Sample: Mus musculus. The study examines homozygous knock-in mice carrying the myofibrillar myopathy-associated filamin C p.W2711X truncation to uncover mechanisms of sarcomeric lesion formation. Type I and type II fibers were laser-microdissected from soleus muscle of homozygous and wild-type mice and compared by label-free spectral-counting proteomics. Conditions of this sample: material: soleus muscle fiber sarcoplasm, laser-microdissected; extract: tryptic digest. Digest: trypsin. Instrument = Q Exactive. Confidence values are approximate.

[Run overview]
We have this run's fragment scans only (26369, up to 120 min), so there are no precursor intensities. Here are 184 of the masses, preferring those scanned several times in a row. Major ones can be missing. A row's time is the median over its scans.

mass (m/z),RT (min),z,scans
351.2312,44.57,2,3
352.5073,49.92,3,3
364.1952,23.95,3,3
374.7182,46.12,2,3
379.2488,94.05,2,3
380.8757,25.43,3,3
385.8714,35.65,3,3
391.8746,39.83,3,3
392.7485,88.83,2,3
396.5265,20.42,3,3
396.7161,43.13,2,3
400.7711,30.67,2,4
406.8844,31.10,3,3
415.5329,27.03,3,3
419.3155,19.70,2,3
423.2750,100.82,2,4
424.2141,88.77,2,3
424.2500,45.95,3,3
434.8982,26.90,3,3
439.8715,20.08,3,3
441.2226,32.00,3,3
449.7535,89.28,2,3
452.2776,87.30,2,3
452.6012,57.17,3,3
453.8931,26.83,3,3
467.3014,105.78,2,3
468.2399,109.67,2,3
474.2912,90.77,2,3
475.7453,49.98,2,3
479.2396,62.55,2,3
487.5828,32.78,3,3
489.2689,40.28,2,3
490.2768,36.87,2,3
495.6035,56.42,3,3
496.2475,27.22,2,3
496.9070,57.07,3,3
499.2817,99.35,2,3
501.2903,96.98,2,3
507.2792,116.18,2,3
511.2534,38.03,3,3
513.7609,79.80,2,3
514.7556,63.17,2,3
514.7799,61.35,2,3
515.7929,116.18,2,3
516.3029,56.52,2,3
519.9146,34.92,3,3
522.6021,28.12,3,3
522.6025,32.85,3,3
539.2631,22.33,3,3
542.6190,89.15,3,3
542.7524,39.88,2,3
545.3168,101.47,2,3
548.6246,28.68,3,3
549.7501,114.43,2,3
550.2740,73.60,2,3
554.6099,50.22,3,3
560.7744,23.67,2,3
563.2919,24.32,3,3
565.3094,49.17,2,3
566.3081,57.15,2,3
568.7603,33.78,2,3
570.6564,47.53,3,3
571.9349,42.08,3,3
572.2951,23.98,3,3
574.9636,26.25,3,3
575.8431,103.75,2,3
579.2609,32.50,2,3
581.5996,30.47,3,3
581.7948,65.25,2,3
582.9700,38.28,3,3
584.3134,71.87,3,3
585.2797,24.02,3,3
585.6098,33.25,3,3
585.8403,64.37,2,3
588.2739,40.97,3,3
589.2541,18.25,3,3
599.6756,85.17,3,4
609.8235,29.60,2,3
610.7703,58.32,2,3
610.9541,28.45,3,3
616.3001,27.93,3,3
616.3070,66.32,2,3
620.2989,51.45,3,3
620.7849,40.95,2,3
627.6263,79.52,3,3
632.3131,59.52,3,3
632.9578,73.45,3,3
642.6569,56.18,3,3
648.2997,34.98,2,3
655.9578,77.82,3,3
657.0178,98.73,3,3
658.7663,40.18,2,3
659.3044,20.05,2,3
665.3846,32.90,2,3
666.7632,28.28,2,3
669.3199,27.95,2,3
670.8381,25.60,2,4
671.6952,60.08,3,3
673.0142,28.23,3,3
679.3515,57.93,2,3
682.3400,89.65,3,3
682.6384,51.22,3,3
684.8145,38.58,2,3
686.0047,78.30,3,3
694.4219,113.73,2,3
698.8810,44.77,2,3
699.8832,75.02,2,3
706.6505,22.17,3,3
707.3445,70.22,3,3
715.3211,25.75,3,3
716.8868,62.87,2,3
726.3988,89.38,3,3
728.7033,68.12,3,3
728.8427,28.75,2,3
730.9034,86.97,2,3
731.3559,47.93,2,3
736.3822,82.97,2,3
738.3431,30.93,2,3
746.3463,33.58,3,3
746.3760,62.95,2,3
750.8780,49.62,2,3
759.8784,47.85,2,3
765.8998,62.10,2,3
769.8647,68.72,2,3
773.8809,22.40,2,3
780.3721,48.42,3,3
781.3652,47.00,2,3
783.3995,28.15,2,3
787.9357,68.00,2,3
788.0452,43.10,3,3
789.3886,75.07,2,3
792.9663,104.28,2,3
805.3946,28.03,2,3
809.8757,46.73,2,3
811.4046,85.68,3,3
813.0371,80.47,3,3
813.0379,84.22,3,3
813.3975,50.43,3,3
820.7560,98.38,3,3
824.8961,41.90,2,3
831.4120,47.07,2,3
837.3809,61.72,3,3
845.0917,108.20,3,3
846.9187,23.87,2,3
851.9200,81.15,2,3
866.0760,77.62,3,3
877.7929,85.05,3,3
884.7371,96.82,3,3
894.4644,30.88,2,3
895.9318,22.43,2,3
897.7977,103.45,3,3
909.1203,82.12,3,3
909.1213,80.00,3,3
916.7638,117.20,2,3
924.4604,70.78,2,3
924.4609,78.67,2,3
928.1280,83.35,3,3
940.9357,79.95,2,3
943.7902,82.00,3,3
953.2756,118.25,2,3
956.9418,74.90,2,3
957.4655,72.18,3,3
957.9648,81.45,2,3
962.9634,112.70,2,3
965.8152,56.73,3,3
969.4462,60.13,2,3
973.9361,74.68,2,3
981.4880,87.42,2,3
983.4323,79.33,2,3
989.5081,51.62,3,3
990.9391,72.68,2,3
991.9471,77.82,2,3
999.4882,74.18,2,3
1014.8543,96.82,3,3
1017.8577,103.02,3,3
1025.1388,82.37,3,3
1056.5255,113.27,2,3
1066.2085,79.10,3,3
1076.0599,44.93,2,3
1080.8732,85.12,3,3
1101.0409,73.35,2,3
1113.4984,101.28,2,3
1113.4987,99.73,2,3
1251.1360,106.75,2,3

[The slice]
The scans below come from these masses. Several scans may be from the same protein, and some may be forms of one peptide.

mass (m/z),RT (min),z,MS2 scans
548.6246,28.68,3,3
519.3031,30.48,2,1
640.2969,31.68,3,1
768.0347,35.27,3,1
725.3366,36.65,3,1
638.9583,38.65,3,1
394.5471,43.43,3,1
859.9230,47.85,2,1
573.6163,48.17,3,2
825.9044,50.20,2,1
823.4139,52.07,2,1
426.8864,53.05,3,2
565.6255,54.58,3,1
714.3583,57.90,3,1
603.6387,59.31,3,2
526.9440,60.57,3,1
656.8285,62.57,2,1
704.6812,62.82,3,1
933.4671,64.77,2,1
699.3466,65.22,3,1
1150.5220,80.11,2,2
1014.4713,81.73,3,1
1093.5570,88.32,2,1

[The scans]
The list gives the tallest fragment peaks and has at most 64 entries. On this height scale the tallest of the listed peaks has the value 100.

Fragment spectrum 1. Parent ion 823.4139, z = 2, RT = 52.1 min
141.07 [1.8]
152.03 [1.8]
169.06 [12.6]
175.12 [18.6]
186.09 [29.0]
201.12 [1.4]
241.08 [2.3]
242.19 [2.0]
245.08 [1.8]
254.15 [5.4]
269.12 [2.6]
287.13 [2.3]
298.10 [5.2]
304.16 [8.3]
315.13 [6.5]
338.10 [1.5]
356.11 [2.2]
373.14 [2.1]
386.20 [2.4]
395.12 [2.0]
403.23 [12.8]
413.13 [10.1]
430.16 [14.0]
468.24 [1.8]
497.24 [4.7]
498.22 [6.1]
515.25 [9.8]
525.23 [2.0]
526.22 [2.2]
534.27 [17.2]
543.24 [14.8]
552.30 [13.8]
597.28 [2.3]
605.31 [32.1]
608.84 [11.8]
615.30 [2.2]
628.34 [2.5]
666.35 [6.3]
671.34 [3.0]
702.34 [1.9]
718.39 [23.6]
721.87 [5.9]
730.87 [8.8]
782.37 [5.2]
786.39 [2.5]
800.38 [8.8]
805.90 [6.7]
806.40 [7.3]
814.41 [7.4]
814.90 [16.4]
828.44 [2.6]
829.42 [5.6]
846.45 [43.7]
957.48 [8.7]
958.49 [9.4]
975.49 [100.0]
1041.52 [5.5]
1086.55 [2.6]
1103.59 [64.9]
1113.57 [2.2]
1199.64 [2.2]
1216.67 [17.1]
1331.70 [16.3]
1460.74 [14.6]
Assigned peaks: 175.12 y1; 304.16 y2; 403.23 y3; 534.27 y4; 605.31 y5; 718.39 y6; 846.45 y7; 975.49 y8; 1103.59 y9; 552.30 y9++; 1216.67 y10; 608.84 y10++; 1331.70 y11; 666.35 y11++; 1460.74 y12; 730.87 y12++; 186.09 b2; 315.13 b3; 430.16 b4; 543.24 b5; 671.34 b6; 800.38 b7; 1041.52 b9; 386.20 y3-NH3; 828.44 y7-H2O; 829.42 y7-NH3; 957.48 y8-H2O; 1086.55 y9-NH3; 1199.64 y10-NH3; 721.87 y12-H2O++; 786.39 y13-NH3++; 169.06 b2-NH3; 298.10 b3-NH3; 413.13 b4-NH3; 525.23 b5-H2O; 526.22 b5-NH3; 782.37 b7-H2O; 287.13 a3; 515.25 a5; 814.41 precursor-H2O++; 814.90 precursor-NH3++; 242.19 internal LK; 245.08 internal ED; 373.14 internal QED; 958.49 y8-H2O isotope
Best candidate: GQEDLKEQLAMVER, 99%

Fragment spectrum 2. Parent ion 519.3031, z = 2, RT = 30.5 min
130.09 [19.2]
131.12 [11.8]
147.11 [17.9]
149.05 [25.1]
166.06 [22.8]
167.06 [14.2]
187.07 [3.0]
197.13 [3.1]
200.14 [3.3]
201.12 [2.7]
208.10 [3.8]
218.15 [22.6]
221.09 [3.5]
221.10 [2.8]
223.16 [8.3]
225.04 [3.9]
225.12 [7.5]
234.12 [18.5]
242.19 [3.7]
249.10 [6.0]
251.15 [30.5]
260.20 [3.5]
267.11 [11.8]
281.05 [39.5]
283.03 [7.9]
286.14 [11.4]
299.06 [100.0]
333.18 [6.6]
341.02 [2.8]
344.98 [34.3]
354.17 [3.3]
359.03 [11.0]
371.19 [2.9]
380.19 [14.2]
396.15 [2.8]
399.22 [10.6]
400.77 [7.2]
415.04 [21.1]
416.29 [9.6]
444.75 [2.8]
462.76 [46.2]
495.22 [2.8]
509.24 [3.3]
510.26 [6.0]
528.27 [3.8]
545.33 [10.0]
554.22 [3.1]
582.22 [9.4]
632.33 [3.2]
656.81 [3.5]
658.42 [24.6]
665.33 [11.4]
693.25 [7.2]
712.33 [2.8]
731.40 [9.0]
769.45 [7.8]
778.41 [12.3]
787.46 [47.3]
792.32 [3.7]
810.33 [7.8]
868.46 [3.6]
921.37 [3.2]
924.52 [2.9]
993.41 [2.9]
Assigned peaks: 147.11 y1; 260.20 y2; 416.29 y3; 545.33 y4; 658.42 y5; 787.46 y6; 924.52 y7; 462.76 y7++; 251.15 b2; 380.19 b3; 778.41 b6; 130.09 y1-NH3; 242.19 y2-H2O; 769.45 y6-H2O; 223.16 a2; 399.22 internal LEK(+27.99); 509.24 internal HELE; 528.27 internal ELEK(+27.99)
Best candidate: IHELEK(+27.99)IK, 90%

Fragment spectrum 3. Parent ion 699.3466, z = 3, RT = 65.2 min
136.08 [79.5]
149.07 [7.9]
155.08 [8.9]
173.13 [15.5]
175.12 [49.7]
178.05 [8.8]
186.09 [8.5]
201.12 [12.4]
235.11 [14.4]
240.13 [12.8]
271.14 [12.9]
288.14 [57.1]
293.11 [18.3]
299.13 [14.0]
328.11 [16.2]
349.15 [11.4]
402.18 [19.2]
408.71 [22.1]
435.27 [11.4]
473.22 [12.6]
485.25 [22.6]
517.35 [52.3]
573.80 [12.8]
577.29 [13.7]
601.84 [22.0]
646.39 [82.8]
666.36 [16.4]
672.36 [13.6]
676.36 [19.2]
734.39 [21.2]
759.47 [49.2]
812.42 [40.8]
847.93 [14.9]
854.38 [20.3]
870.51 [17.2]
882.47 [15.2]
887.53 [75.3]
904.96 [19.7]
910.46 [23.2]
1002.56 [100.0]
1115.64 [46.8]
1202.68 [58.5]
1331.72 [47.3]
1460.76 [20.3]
Assigned peaks: 175.12 y1; 517.35 y4; 646.39 y5; 759.47 y6; 887.53 y7; 1002.56 y8; 1115.64 y9; 1202.68 y10; 601.84 y10++; 1331.72 y11; 666.36 y11++; 1460.76 y12; 812.42 y13++; 847.93 y14++; 904.96 y15++; 288.14 b2; 402.18 b3; 473.22 b4; 435.27 y7-H2O++; 173.13 internal SL-CO; 186.09 internal NA; 201.12 internal SL; 235.11 internal AY; 271.14 internal K(+27.99)N; 293.11 internal YE; 349.15 internal NAY; 136.08 Imm-Y
Best candidate: MK(+27.99)NAYEESLDQLETLKR, 80%; or (+27.99)-MKNAYEESLDQLETLKR, 10%
The site of the modification is ambiguous.

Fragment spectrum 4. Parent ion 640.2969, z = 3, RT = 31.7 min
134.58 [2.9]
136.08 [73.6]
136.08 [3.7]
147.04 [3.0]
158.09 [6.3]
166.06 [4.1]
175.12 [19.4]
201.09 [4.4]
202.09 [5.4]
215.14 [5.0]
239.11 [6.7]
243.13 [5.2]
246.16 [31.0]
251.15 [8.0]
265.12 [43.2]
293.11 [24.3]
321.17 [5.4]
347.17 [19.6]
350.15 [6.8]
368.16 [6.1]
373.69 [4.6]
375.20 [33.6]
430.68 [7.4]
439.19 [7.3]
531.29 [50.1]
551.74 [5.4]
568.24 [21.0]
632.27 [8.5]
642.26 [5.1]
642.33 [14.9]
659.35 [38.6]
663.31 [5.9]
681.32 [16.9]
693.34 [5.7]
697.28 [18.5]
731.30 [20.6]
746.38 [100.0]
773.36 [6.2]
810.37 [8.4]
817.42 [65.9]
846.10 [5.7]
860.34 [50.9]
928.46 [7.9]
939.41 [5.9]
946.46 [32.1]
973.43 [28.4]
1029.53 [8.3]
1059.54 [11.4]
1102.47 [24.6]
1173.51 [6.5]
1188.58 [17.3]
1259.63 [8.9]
Assigned peaks: 175.12 y1; 246.16 y2; 375.20 y3; 531.29 y4; 659.35 y5; 746.38 y6; 373.69 y6++; 817.42 y7; 946.46 y8; 1059.54 y9; 1188.58 y10; 1259.63 y11; 293.11 b2; 731.30 b6; 860.34 b7; 430.68 b7++; 973.43 b8; 1102.47 b9; 551.74 b9++; 1173.51 b10; 158.09 y1-NH3; 642.33 y5-NH3; 321.17 y5-H2O++; 928.46 y8-H2O; 642.26 b5-H2O; 265.12 a2; 201.09 internal AE; 215.14 internal EL-CO; 239.11 internal TH; 243.13 internal EL; 350.15 internal ETH-H2O; 368.16 internal ETH; 439.19 internal ETHA; 136.08 Imm-Y
Best candidate: YEETHAELEASQK(+27.99)EAR, 90%

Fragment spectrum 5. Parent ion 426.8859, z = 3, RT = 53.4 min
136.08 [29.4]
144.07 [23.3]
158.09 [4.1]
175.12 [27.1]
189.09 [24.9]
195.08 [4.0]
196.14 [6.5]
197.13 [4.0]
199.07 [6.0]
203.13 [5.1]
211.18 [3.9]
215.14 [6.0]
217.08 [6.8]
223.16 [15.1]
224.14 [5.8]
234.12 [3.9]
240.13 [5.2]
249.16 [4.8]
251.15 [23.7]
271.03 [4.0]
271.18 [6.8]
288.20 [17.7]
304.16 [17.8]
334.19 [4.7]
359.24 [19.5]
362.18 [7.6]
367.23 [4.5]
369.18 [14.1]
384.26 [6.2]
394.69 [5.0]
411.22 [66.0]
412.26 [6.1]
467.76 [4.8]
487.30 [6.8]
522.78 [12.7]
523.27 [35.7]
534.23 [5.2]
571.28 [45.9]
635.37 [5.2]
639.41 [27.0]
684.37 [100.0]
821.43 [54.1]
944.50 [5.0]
Assigned peaks: 175.12 y1; 288.20 y2; 359.24 y3; 571.28 y5; 684.37 y6; 821.43 y7; 411.22 y7++; 467.76 y8++; 217.08 b2; 158.09 y1-NH3; 271.18 y2-NH3; 522.78 y9-H2O++; 523.27 y9-NH3++; 199.07 b2-H2O; 189.09 a2; 223.16 internal LH-CO; 251.15 internal LH
Best candidate: DTQLHLD(-18.01)DALR, 45%; or DTQLHLDD(-18.01)ALR, 45%
The site of the modification is ambiguous.

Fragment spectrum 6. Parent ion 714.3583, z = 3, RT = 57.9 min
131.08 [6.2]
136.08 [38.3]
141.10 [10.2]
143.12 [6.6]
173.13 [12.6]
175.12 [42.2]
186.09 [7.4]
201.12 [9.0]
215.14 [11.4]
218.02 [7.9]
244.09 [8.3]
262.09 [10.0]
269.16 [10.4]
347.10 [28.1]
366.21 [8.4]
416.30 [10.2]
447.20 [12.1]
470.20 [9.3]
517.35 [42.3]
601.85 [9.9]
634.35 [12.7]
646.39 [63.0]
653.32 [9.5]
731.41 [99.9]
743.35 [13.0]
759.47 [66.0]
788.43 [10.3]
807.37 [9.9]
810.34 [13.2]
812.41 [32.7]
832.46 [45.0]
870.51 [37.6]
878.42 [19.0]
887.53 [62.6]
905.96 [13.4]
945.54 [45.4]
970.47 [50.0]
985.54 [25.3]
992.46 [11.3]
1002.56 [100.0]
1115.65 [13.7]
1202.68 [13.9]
Assigned peaks: 175.12 y1; 416.30 y3; 517.35 y4; 646.39 y5; 759.47 y6; 887.53 y7; 1002.56 y8; 1115.65 y9; 1202.68 y10; 601.85 y10++; 812.41 y13++; 447.20 b3; 810.34 b6; 470.20 b7++; 870.51 y7-NH3; 985.54 y8-NH3; 269.16 b2-CH4SO; 173.13 internal SL-CO; 186.09 internal NA; 201.12 internal SL; 215.14 internal TL; 244.09 internal DQ; 136.08 Imm-Y
Best candidate: (+57.02)-M(+15.99)KNAYEESLDQLETLKR, 70%

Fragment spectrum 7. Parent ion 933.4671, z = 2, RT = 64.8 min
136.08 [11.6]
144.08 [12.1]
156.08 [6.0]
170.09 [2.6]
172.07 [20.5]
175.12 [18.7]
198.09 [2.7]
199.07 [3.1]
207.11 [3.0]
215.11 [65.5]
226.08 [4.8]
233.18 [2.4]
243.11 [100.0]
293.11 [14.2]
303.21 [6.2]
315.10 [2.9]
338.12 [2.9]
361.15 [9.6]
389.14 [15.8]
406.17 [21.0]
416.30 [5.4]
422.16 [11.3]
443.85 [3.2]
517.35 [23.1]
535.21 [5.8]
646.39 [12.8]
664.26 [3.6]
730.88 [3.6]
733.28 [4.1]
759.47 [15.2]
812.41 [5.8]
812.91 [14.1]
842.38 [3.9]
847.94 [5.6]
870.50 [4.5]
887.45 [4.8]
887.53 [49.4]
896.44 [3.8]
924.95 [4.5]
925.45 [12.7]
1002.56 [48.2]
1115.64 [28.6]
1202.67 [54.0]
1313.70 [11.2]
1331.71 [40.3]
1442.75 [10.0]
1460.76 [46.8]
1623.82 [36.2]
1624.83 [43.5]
Assigned peaks: 175.12 y1; 303.21 y2; 416.30 y3; 517.35 y4; 646.39 y5; 759.47 y6; 887.53 y7; 1002.56 y8; 1115.64 y9; 1202.67 y10; 1331.71 y11; 1460.76 y12; 730.88 y12++; 1623.82 y13; 812.41 y13++; 847.94 y14++; 172.07 b1; 243.11 b2; 406.17 b3; 535.21 b4; 664.26 b5; 870.50 y7-NH3; 1313.70 y11-H2O; 1442.75 y12-H2O; 226.08 b2-NH3; 389.14 b3-NH3; 733.28 b6-H2O; 144.08 a1; 215.11 a2; 924.95 precursor-NH3++; 293.11 internal YE; 422.16 internal YEE; 136.08 Imm-Y; 1624.83 y13 isotope
Best candidate: (+57.02)-NAYEESLDQLETLKR, 85%

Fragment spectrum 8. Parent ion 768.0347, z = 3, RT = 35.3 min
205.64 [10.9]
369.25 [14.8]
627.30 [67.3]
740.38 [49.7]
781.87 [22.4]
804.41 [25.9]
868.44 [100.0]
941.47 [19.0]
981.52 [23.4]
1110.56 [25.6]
Assigned peaks: 627.30 y5; 740.38 y6; 868.44 y7; 981.52 y8; 1110.56 y9; 781.87 b13++
Best candidate: KKM(+15.99)EGDLNEMEIQLNHSNR, 60%; or KKMEGDLNEM(+15.99)EIQLNHSNR, 25%
The site of the modification is ambiguous.

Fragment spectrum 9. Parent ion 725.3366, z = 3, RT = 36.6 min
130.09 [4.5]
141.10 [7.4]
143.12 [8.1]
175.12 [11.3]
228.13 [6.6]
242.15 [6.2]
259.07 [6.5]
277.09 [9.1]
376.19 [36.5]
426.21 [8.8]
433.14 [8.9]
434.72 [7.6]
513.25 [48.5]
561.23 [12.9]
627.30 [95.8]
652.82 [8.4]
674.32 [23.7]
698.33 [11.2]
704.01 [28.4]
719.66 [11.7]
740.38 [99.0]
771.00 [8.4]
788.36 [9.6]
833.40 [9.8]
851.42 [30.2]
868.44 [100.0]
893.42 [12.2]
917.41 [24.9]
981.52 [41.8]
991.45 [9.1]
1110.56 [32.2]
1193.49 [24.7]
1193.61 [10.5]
Assigned peaks: 175.12 y1; 376.19 y3; 513.25 y4; 627.30 y5; 740.38 y6; 868.44 y7; 434.72 y7++; 981.52 y8; 1110.56 y9; 893.42 y15++; 561.23 b5; 674.32 b6; 788.36 b7; 917.41 b8; 1193.49 b10; 851.42 y7-NH3; 426.21 y7-NH3++; 991.45 b17-H2O++; 704.01 precursor-CH4SO+++; 719.66 precursor-NH3+++; 228.13 internal LN; 242.15 internal IQ; 259.07 internal EM(+15.99)-H2O; 277.09 internal EM(+15.99); 433.14 internal MEGD
Best candidate: KMEGDLNEM(+15.99)EIQLNHSNR, 99%

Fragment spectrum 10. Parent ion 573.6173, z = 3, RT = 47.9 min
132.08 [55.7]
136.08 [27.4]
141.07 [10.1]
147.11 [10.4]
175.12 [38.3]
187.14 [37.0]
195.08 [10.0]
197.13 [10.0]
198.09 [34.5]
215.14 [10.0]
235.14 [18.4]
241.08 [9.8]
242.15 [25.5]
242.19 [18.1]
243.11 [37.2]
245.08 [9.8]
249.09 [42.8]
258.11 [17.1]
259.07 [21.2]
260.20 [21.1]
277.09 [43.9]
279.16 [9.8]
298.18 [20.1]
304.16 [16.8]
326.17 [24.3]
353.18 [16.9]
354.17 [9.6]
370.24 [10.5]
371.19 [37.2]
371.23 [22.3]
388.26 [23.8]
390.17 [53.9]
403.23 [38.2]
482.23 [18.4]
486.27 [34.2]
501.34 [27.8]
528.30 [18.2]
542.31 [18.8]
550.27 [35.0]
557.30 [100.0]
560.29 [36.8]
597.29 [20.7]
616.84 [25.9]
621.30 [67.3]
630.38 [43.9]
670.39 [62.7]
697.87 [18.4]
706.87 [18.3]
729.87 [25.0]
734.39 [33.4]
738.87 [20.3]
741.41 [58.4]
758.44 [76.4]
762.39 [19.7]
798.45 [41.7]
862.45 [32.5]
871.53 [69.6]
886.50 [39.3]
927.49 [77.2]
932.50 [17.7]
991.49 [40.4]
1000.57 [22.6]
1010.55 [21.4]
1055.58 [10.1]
Relative to scan 1, the neutral mass is about 73.02 Da heavier. Shared peaks include that scan's y1, y2 and y3.
Assigned peaks: 175.12 y1; 304.16 y2; 403.23 y3; 550.27 y4; 621.30 y5; 734.39 y6; 862.45 y7; 991.49 y8; 560.29 y9++; 616.84 y10++; 738.87 y12++; 243.11 b2; 486.27 y4-CH4SO; 557.30 y5-CH4SO; 670.39 y6-CH4SO; 798.45 y7-CH4SO; 927.49 y8-CH4SO; 1055.58 y9-CH4SO; 528.30 y9-CH4SO++; 706.87 y12-CH4SO++; 729.87 y12-H2O++; 353.18 internal EQL-H2O; 371.19 internal EQL; 371.23 internal LKE
Best candidate: (+57.02)-GQEDLKEQLAM(+15.99)VER, 70%

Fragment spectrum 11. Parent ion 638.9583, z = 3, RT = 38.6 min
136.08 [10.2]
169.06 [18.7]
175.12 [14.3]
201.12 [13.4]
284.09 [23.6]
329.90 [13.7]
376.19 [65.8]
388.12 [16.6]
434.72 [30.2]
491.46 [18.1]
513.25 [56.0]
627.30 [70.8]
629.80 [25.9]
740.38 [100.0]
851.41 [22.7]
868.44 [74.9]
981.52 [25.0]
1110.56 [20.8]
Relative to scan 9, the neutral mass is about 259.13 Da lighter. Shared peaks include scan 9's y3, y4, y5, y6, y7, y7++, y8 and y9.
Assigned peaks: 175.12 y1; 376.19 y3; 513.25 y4; 627.30 y5; 740.38 y6; 868.44 y7; 434.72 y7++; 981.52 y8; 1110.56 y9; 851.41 y7-NH3; 169.06 b2-H2O; 284.09 b3-H2O
Best candidate: EGDLNEM(+15.99)EIQLNHSNR, 99%

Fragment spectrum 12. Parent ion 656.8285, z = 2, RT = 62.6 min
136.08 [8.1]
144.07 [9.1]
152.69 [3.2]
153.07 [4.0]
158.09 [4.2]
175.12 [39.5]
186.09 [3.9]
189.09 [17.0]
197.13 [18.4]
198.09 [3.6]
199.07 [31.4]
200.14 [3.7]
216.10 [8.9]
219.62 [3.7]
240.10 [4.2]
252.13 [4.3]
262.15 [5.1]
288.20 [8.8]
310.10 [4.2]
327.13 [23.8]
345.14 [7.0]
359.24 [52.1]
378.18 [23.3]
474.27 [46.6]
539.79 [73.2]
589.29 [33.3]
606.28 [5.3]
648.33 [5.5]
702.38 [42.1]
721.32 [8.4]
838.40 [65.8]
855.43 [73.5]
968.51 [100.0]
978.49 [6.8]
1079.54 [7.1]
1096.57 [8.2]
Assigned peaks: 175.12 y1; 288.20 y2; 359.24 y3; 474.27 y4; 589.29 y5; 702.38 y6; 855.43 y7; 968.51 y8; 1096.57 y9; 345.14 b3; 158.09 y1-NH3; 838.40 y7-NH3; 1079.54 y9-NH3; 539.79 y9-H2O++; 199.07 b2-H2O; 327.13 b3-H2O; 189.09 a2
Best candidate: DTQLH(+15.99)LDDALR, 90%

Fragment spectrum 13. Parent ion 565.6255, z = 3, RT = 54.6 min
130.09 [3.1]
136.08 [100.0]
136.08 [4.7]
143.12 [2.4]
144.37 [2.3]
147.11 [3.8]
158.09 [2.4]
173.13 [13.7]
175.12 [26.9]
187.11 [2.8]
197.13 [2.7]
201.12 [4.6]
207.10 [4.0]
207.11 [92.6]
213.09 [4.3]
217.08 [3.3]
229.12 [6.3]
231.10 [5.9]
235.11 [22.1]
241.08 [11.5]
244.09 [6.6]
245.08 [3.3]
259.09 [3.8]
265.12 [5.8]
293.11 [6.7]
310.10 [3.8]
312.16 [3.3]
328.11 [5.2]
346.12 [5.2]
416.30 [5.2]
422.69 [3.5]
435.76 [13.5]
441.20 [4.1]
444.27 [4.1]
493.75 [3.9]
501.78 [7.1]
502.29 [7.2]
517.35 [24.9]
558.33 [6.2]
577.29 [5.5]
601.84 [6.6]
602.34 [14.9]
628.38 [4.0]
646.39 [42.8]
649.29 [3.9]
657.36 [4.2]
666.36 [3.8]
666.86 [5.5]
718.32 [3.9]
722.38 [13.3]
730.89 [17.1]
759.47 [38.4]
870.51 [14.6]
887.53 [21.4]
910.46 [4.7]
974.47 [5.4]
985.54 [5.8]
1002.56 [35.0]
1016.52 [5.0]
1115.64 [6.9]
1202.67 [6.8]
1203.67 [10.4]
Compared with scan 7, this peptide measures about 171.06 Da lighter. The peaks in common include scan 7's y4, y5, y6, y7, y8, y9, y10 and y12++. Shifted by that mass: that scan's b3 to 235.11 (b2 here).
Assigned peaks: 175.12 y1; 416.30 y3; 517.35 y4; 646.39 y5; 759.47 y6; 887.53 y7; 444.27 y7++; 1002.56 y8; 501.78 y8++; 1115.64 y9; 558.33 y9++; 1202.67 y10; 601.84 y10++; 666.36 y11++; 730.89 y12++; 235.11 b2; 158.09 y1-NH3; 628.38 y5-H2O; 870.51 y7-NH3; 435.76 y7-NH3++; 985.54 y8-NH3; 657.36 y11-H2O++; 207.11 a2; 173.13 internal SL-CO; 201.12 internal SL; 213.09 internal ET-H2O; 217.08 internal ES; 229.12 internal LD; 231.10 internal ET; 241.08 internal EE-H2O; 244.09 internal DQ; 259.09 internal EE; 265.12 internal YE-CO; 293.11 internal YE; 328.11 internal EES-H2O; 346.12 internal EES; 136.08 Imm-Y; 502.29 y8++ isotope; 666.86 y11++ isotope
Best candidate: AYEESLDQLETLKR, 99%

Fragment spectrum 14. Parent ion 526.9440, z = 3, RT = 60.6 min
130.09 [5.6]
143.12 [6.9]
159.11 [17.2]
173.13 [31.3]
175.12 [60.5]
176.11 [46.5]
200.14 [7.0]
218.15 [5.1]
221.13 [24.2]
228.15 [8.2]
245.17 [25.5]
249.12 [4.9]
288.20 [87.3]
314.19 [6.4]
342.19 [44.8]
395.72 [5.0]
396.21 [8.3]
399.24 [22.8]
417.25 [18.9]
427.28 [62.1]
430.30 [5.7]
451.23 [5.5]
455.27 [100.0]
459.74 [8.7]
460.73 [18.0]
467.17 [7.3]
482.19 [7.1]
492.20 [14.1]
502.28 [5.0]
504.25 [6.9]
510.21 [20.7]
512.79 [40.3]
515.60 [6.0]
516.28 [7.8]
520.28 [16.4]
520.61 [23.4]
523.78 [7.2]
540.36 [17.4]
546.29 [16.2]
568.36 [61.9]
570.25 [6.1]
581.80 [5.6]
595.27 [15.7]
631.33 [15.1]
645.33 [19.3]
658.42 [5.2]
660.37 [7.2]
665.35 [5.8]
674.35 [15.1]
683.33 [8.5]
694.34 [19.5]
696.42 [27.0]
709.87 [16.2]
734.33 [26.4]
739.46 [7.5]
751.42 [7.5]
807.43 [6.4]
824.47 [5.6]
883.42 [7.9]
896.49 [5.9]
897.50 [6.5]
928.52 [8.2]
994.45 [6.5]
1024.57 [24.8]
Assigned peaks: 175.12 y1; 288.20 y2; 417.25 y3; 570.25 y4; 683.33 y5; 883.42 y7; 228.15 b2; 342.19 b3; 455.27 b4; 568.36 b5; 696.42 b6; 896.49 b8; 399.24 y3-H2O; 994.45 y8-NH3; 694.34 b12-NH3++; 314.19 a3; 427.28 a4; 540.36 a5; 467.17 internal AEIE(+23.96); 897.50 b8 isotope
Best candidate: RANLLQAEIEELR with an aluminium ion in place of three protons (+23.958 Da); the site is not settled, 90%

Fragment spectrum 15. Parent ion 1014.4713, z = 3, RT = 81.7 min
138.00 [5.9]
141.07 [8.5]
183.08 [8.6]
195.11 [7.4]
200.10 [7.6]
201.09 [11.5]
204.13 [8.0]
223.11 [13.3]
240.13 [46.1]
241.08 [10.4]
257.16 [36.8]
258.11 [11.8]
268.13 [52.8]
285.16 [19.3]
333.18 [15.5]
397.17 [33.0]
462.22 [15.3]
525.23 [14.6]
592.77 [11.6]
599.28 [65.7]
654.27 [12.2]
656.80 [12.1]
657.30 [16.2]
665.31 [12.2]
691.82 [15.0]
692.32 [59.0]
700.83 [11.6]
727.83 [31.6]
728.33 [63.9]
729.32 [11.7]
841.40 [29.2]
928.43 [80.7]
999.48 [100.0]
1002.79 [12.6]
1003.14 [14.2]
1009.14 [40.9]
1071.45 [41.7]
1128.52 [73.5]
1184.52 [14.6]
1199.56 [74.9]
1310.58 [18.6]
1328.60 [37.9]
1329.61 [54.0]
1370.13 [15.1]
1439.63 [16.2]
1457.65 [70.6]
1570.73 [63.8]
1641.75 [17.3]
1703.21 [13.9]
Assigned peaks: no ion series assigned
Best candidate: not identified

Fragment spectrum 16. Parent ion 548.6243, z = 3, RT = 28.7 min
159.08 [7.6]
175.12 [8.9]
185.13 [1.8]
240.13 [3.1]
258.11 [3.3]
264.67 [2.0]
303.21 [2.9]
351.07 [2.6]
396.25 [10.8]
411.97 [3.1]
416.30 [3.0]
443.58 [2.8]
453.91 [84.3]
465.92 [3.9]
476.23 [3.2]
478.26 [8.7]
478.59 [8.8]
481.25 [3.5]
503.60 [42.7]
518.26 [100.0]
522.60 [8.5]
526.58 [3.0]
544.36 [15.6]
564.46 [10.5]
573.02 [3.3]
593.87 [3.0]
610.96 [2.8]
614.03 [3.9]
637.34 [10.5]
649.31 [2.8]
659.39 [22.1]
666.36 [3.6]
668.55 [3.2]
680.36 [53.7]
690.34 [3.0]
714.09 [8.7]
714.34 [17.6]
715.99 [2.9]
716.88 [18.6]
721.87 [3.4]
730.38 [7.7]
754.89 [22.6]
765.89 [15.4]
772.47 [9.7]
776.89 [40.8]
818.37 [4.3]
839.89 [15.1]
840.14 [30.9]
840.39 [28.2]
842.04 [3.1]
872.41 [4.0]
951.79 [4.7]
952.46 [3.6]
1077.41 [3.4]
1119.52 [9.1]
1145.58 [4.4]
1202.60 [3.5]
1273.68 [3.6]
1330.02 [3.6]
Assigned peaks: 175.12 y1; 303.21 y2; 416.30 y3; 544.36 y4; 659.39 y5; 772.47 y6; 1145.58 y9; 1273.68 y10; 637.34 y10++; 730.38 y11++; 765.89 y12++; 185.13 b2; 872.41 b7
Best candidate: IAE(+57.02)KDEEIDQLKR, 90%

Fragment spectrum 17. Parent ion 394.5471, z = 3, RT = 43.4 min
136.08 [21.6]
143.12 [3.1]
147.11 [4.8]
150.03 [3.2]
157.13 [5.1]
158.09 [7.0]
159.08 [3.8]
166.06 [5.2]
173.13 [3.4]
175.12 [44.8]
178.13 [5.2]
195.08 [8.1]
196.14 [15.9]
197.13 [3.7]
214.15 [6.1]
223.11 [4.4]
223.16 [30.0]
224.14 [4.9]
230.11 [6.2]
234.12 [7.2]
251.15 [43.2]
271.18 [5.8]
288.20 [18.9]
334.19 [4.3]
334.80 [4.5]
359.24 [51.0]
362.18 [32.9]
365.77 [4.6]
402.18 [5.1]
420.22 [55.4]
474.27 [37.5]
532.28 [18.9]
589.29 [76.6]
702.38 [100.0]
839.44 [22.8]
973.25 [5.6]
Compared with scan 12, this peptide measures about 131.02 Da lighter. The peaks in common include that scan's y1, y2, y3, y4, y5 and y6.
Assigned peaks: 175.12 y1; 288.20 y2; 359.24 y3; 474.27 y4; 589.29 y5; 702.38 y6; 839.44 y7; 420.22 y7++; 230.11 b2; 158.09 y1-NH3; 271.18 y2-NH3; 532.28 y9-NH3++; 223.16 internal LH-CO; 251.15 internal LH
Best candidate: TQLHLDDALR, 99%

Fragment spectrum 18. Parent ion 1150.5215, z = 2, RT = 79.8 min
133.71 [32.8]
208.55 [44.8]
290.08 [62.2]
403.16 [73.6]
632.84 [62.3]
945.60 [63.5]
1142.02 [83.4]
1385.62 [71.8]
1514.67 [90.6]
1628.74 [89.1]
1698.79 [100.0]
Assigned peaks: no ion series assigned
Best candidate: not identified

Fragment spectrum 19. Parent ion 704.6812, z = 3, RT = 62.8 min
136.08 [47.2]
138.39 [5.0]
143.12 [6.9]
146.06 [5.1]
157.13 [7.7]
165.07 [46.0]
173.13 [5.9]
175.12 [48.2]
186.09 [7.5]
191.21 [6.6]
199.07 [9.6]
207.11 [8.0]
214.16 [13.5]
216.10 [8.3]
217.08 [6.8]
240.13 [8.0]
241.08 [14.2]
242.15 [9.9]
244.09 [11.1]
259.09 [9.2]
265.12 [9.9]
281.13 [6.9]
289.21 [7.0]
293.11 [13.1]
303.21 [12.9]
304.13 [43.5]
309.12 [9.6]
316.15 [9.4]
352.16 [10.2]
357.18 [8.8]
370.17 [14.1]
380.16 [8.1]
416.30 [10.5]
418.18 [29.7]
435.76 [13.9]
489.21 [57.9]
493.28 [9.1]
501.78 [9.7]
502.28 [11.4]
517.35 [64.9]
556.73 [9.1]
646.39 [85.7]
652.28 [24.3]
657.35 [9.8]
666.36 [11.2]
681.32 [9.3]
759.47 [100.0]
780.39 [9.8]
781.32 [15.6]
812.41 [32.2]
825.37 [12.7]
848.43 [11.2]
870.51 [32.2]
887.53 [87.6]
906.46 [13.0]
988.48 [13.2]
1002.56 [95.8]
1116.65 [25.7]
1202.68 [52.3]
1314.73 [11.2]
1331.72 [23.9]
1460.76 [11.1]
Compared with scan 7, the neutral mass is about 246.10 Da heavier. Recurring here: that scan's y5, y6, y7, y8, y10, y11, y12 and y13++. Moved by the same mass: that scan's b1 to 418.18 (b3 here), b2 to 489.21 (b4 here), b3 to 652.28 (b5 here), b4 to 781.32 (b6 here).
Assigned peaks: 175.12 y1; 303.21 y2; 416.30 y3; 517.35 y4; 646.39 y5; 759.47 y6; 887.53 y7; 1002.56 y8; 501.78 y8++; 1202.68 y10; 1331.72 y11; 666.36 y11++; 1460.76 y12; 812.41 y13++; 304.13 b2; 418.18 b3; 489.21 b4; 652.28 b5; 781.32 b6; 870.51 y7-NH3; 435.76 y7-NH3++; 657.35 y11-H2O++; 240.13 b2-CH4SO; 186.09 internal NA; 199.07 internal ES-H2O; 214.16 internal QL-CO; 216.10 internal DQ-CO; 217.08 internal ES; 241.08 internal EE-H2O; 242.15 internal QL; 244.09 internal DQ; 259.09 internal EE; 265.12 internal YE-CO; 293.11 internal YE; 316.15 internal SLD; 357.18 internal LDQ; 136.08 Imm-Y; 502.28 y8++ isotope
Best candidate: (+27.99)-M(+15.99)KNAYEESLDQLETLKR, 60%; or M(+15.99)K(+27.99)NAYEESLDQLETLKR, 25%
The site of the modification is ambiguous.

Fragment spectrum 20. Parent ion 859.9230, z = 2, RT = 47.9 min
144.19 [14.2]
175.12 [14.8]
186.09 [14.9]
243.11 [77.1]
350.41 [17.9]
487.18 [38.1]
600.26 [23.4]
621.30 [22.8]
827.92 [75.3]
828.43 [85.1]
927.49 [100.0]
Assigned peaks: 175.12 y1; 621.30 y5; 243.11 b2; 487.18 b4; 600.26 b5; 927.49 y8-CH4SO; 827.92 precursor-CH4SO++; 828.43 precursor-CH4SO++ isotope
Best candidate: (+57.02)-GQEDLKEQLAM(+15.99)VER, 35%

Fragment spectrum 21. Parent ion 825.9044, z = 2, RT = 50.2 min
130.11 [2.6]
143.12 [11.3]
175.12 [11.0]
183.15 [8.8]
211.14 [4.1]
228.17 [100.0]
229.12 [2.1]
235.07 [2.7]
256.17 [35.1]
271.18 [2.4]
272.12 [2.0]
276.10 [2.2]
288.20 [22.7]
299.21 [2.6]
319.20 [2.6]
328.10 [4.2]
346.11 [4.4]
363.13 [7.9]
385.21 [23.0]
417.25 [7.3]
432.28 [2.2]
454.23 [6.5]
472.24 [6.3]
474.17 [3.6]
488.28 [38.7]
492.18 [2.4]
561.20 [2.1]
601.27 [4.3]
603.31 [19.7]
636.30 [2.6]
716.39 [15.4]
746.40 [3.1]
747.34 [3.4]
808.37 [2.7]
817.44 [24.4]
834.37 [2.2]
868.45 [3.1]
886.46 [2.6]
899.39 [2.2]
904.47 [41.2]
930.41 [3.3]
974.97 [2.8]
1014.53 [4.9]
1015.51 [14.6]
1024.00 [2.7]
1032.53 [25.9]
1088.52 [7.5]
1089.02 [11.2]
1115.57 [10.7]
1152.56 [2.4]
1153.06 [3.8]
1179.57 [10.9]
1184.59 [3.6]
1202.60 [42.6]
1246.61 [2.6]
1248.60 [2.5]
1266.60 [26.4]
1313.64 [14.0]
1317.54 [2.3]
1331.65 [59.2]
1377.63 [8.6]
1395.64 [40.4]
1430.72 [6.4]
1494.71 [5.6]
Assigned peaks: 175.12 y1; 288.20 y2; 417.25 y3; 488.28 y4; 603.31 y5; 716.39 y6; 817.44 y7; 904.47 y8; 1032.53 y9; 1179.57 y10; 1266.60 y11; 1395.64 y12; 1494.71 y13; 256.17 b2; 385.21 b3; 472.24 b4; 747.34 b6; 834.37 b7; 271.18 y2-NH3; 886.46 y8-H2O; 1014.53 y9-H2O; 1015.51 y9-NH3; 1115.57 y10-CH4SO; 1202.60 y11-CH4SO; 1331.65 y12-CH4SO; 1377.63 y12-H2O; 1430.72 y13-CH4SO; 454.23 b4-H2O; 601.27 b5-H2O; 228.17 a2; 229.12 internal VE; 235.07 internal SM(+15.99); 276.10 internal M(+15.99)Q; 363.13 internal SM(+15.99)Q; 492.18 internal ESM(+15.99)Q
Best candidate: (+57.02)-VVESM(+15.99)QSTLDAEIR, 80%

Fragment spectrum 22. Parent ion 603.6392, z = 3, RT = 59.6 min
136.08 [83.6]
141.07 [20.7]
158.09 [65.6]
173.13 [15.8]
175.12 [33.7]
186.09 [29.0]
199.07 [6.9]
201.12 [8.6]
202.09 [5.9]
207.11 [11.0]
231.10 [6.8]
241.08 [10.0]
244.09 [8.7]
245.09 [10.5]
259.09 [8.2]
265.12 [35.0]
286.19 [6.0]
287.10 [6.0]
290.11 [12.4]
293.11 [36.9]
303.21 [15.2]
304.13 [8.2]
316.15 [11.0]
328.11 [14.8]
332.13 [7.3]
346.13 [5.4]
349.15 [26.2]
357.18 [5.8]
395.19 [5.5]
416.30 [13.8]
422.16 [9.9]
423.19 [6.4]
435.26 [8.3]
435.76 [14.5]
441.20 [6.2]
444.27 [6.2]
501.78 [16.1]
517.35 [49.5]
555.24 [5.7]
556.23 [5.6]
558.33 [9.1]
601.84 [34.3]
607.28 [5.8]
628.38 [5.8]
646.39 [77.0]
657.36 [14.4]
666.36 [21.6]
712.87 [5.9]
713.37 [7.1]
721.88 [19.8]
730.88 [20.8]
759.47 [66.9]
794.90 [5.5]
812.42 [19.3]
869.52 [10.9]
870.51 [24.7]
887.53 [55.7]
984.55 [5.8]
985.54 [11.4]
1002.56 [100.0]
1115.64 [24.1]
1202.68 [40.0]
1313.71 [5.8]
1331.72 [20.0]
Relative to scan 7, the neutral mass is about 57.02 Da lighter. Shared peaks include scan 7's y6, y7, y8, y9, y10, y11, y12++ and y13++. Moved by the same mass: that scan's b2 to 186.09, b3 to 349.15.
Assigned peaks: 175.12 y1; 303.21 y2; 416.30 y3; 517.35 y4; 646.39 y5; 759.47 y6; 887.53 y7; 444.27 y7++; 1002.56 y8; 501.78 y8++; 1115.64 y9; 558.33 y9++; 1202.68 y10; 601.84 y10++; 1331.72 y11; 666.36 y11++; 730.88 y12++; 812.42 y13++; 186.09 b2; 349.15 b3; 286.19 y2-NH3; 628.38 y5-H2O; 869.52 y7-H2O; 870.51 y7-NH3; 435.26 y7-H2O++; 435.76 y7-NH3++; 984.55 y8-H2O; 985.54 y8-NH3; 1313.71 y11-H2O; 657.36 y11-H2O++; 721.88 y12-H2O++; 332.13 b3-NH3; 158.09 a2; 173.13 internal SL-CO; 201.12 internal SL; 231.10 internal ET; 241.08 internal EE-H2O; 244.09 internal DQ; 259.09 internal EE; 265.12 internal YE-CO; 293.11 internal YE; 316.15 internal SLD; 328.11 internal EES-H2O; 346.13 internal EES; 357.18 internal LDQ; 422.16 internal YEE; 136.08 Imm-Y
Best candidate: NAYEESLDQLETLKR, 99%

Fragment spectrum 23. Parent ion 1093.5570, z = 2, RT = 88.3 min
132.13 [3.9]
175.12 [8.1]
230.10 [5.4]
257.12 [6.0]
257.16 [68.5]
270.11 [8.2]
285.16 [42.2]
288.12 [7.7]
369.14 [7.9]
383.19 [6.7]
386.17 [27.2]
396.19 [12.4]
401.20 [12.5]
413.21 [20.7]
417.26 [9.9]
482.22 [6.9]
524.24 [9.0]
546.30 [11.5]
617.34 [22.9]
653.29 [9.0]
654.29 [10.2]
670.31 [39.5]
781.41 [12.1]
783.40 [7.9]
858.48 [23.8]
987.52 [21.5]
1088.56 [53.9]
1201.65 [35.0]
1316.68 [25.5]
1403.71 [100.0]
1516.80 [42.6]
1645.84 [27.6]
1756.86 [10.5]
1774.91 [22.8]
Assigned peaks: 175.12 y1; 417.26 y4; 546.30 y5; 617.34 y6; 858.48 y8; 987.52 y9; 1088.56 y10; 1201.65 y11; 1316.68 y12; 1403.71 y13; 1516.80 y14; 1645.84 y15; 285.16 b2; 413.21 b3; 670.31 b5; 783.40 b6; 1756.86 y16-NH3; 396.19 b3-NH3; 524.24 b4-NH3; 653.29 b5-NH3; 257.16 a2; 257.12 internal QQ; 386.17 internal QQE
Best candidate: (+57.02)-NLQQEISDLTEQIAEGGKR, 55%

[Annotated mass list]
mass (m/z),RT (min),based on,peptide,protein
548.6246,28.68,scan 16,IAE(+57.02)KDEEIDQLKR,Myh2 (or a close relative)
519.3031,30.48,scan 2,IHELEK(+27.99)IK,Myh2 (or a close relative)
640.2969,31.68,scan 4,YEETHAELEASQK(+27.99)EAR,Myh2
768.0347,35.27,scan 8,KKM(+15.99)EGDLNEMEIQLNHSNR (site uncertain),Myh2 (or a close relative)
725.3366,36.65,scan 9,KMEGDLNEM(+15.99)EIQLNHSNR,Myh2 (or a close relative)
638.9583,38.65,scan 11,EGDLNEM(+15.99)EIQLNHSNR,Myh2 (or a close relative)
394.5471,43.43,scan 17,TQLHLDDALR,Myh2 (or a close relative)
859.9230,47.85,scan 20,(+57.02)-GQEDLKEQLAM(+15.99)VER (only a guess),"Myh2 (or a close relative), if the peptide is right"
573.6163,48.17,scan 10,(+57.02)-GQEDLKEQLAM(+15.99)VER (uncertain),"Myh2 (or a close relative), if the peptide is right"
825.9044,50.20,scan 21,(+57.02)-VVESM(+15.99)QSTLDAEIR (uncertain),"Myh2 (or a close relative), if the peptide is right"
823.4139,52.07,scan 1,GQEDLKEQLAMVER,Myh2 (or a close relative)
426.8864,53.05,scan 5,DTQLHLD(-18.01)DALR (site uncertain),Myh2 (or a close relative)
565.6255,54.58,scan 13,AYEESLDQLETLKR,Myh2 (or a close relative)
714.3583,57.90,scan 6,(+57.02)-M(+15.99)KNAYEESLDQLETLKR (uncertain),"Myh2, if the peptide is right"
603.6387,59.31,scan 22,NAYEESLDQLETLKR,Myh2 (or a close relative)
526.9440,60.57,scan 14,RANLLQAEIEELR with an aluminium ion in place of three protons (+23.958 Da); the site is not settled,Myh2 (or a close relative)
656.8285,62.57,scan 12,DTQLH(+15.99)LDDALR,Myh2 (or a close relative)
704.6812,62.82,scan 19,(+27.99)-M(+15.99)KNAYEESLDQLETLKR (site uncertain),Myh2
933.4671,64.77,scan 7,(+57.02)-NAYEESLDQLETLKR,Myh2 (or a close relative)
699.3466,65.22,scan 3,MK(+27.99)NAYEESLDQLETLKR (site uncertain),Myh2
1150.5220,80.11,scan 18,unknown,-
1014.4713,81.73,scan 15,unknown,-
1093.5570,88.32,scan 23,(+57.02)-NLQQEISDLTEQIAEGGKR (uncertain),"Myh2 (or a close relative), if the peptide is right"

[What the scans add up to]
- Scans 1, 2, 3, 4, 5, 7, 8, 9, 11, 12, 13, 14, 16, 17, 19 and 22: 13 peptides of Myosin-2 (Myh2, G3UW82). These scans cover residues 1467-1482, 1491-1507, 1530-1537, 1583-1595, 1623-1641 and 1659-1696 of its 1942 residues. 11 of the peptides could also come from a close relative. Scans 6, 10, 20, 21 and 23 may belong here too.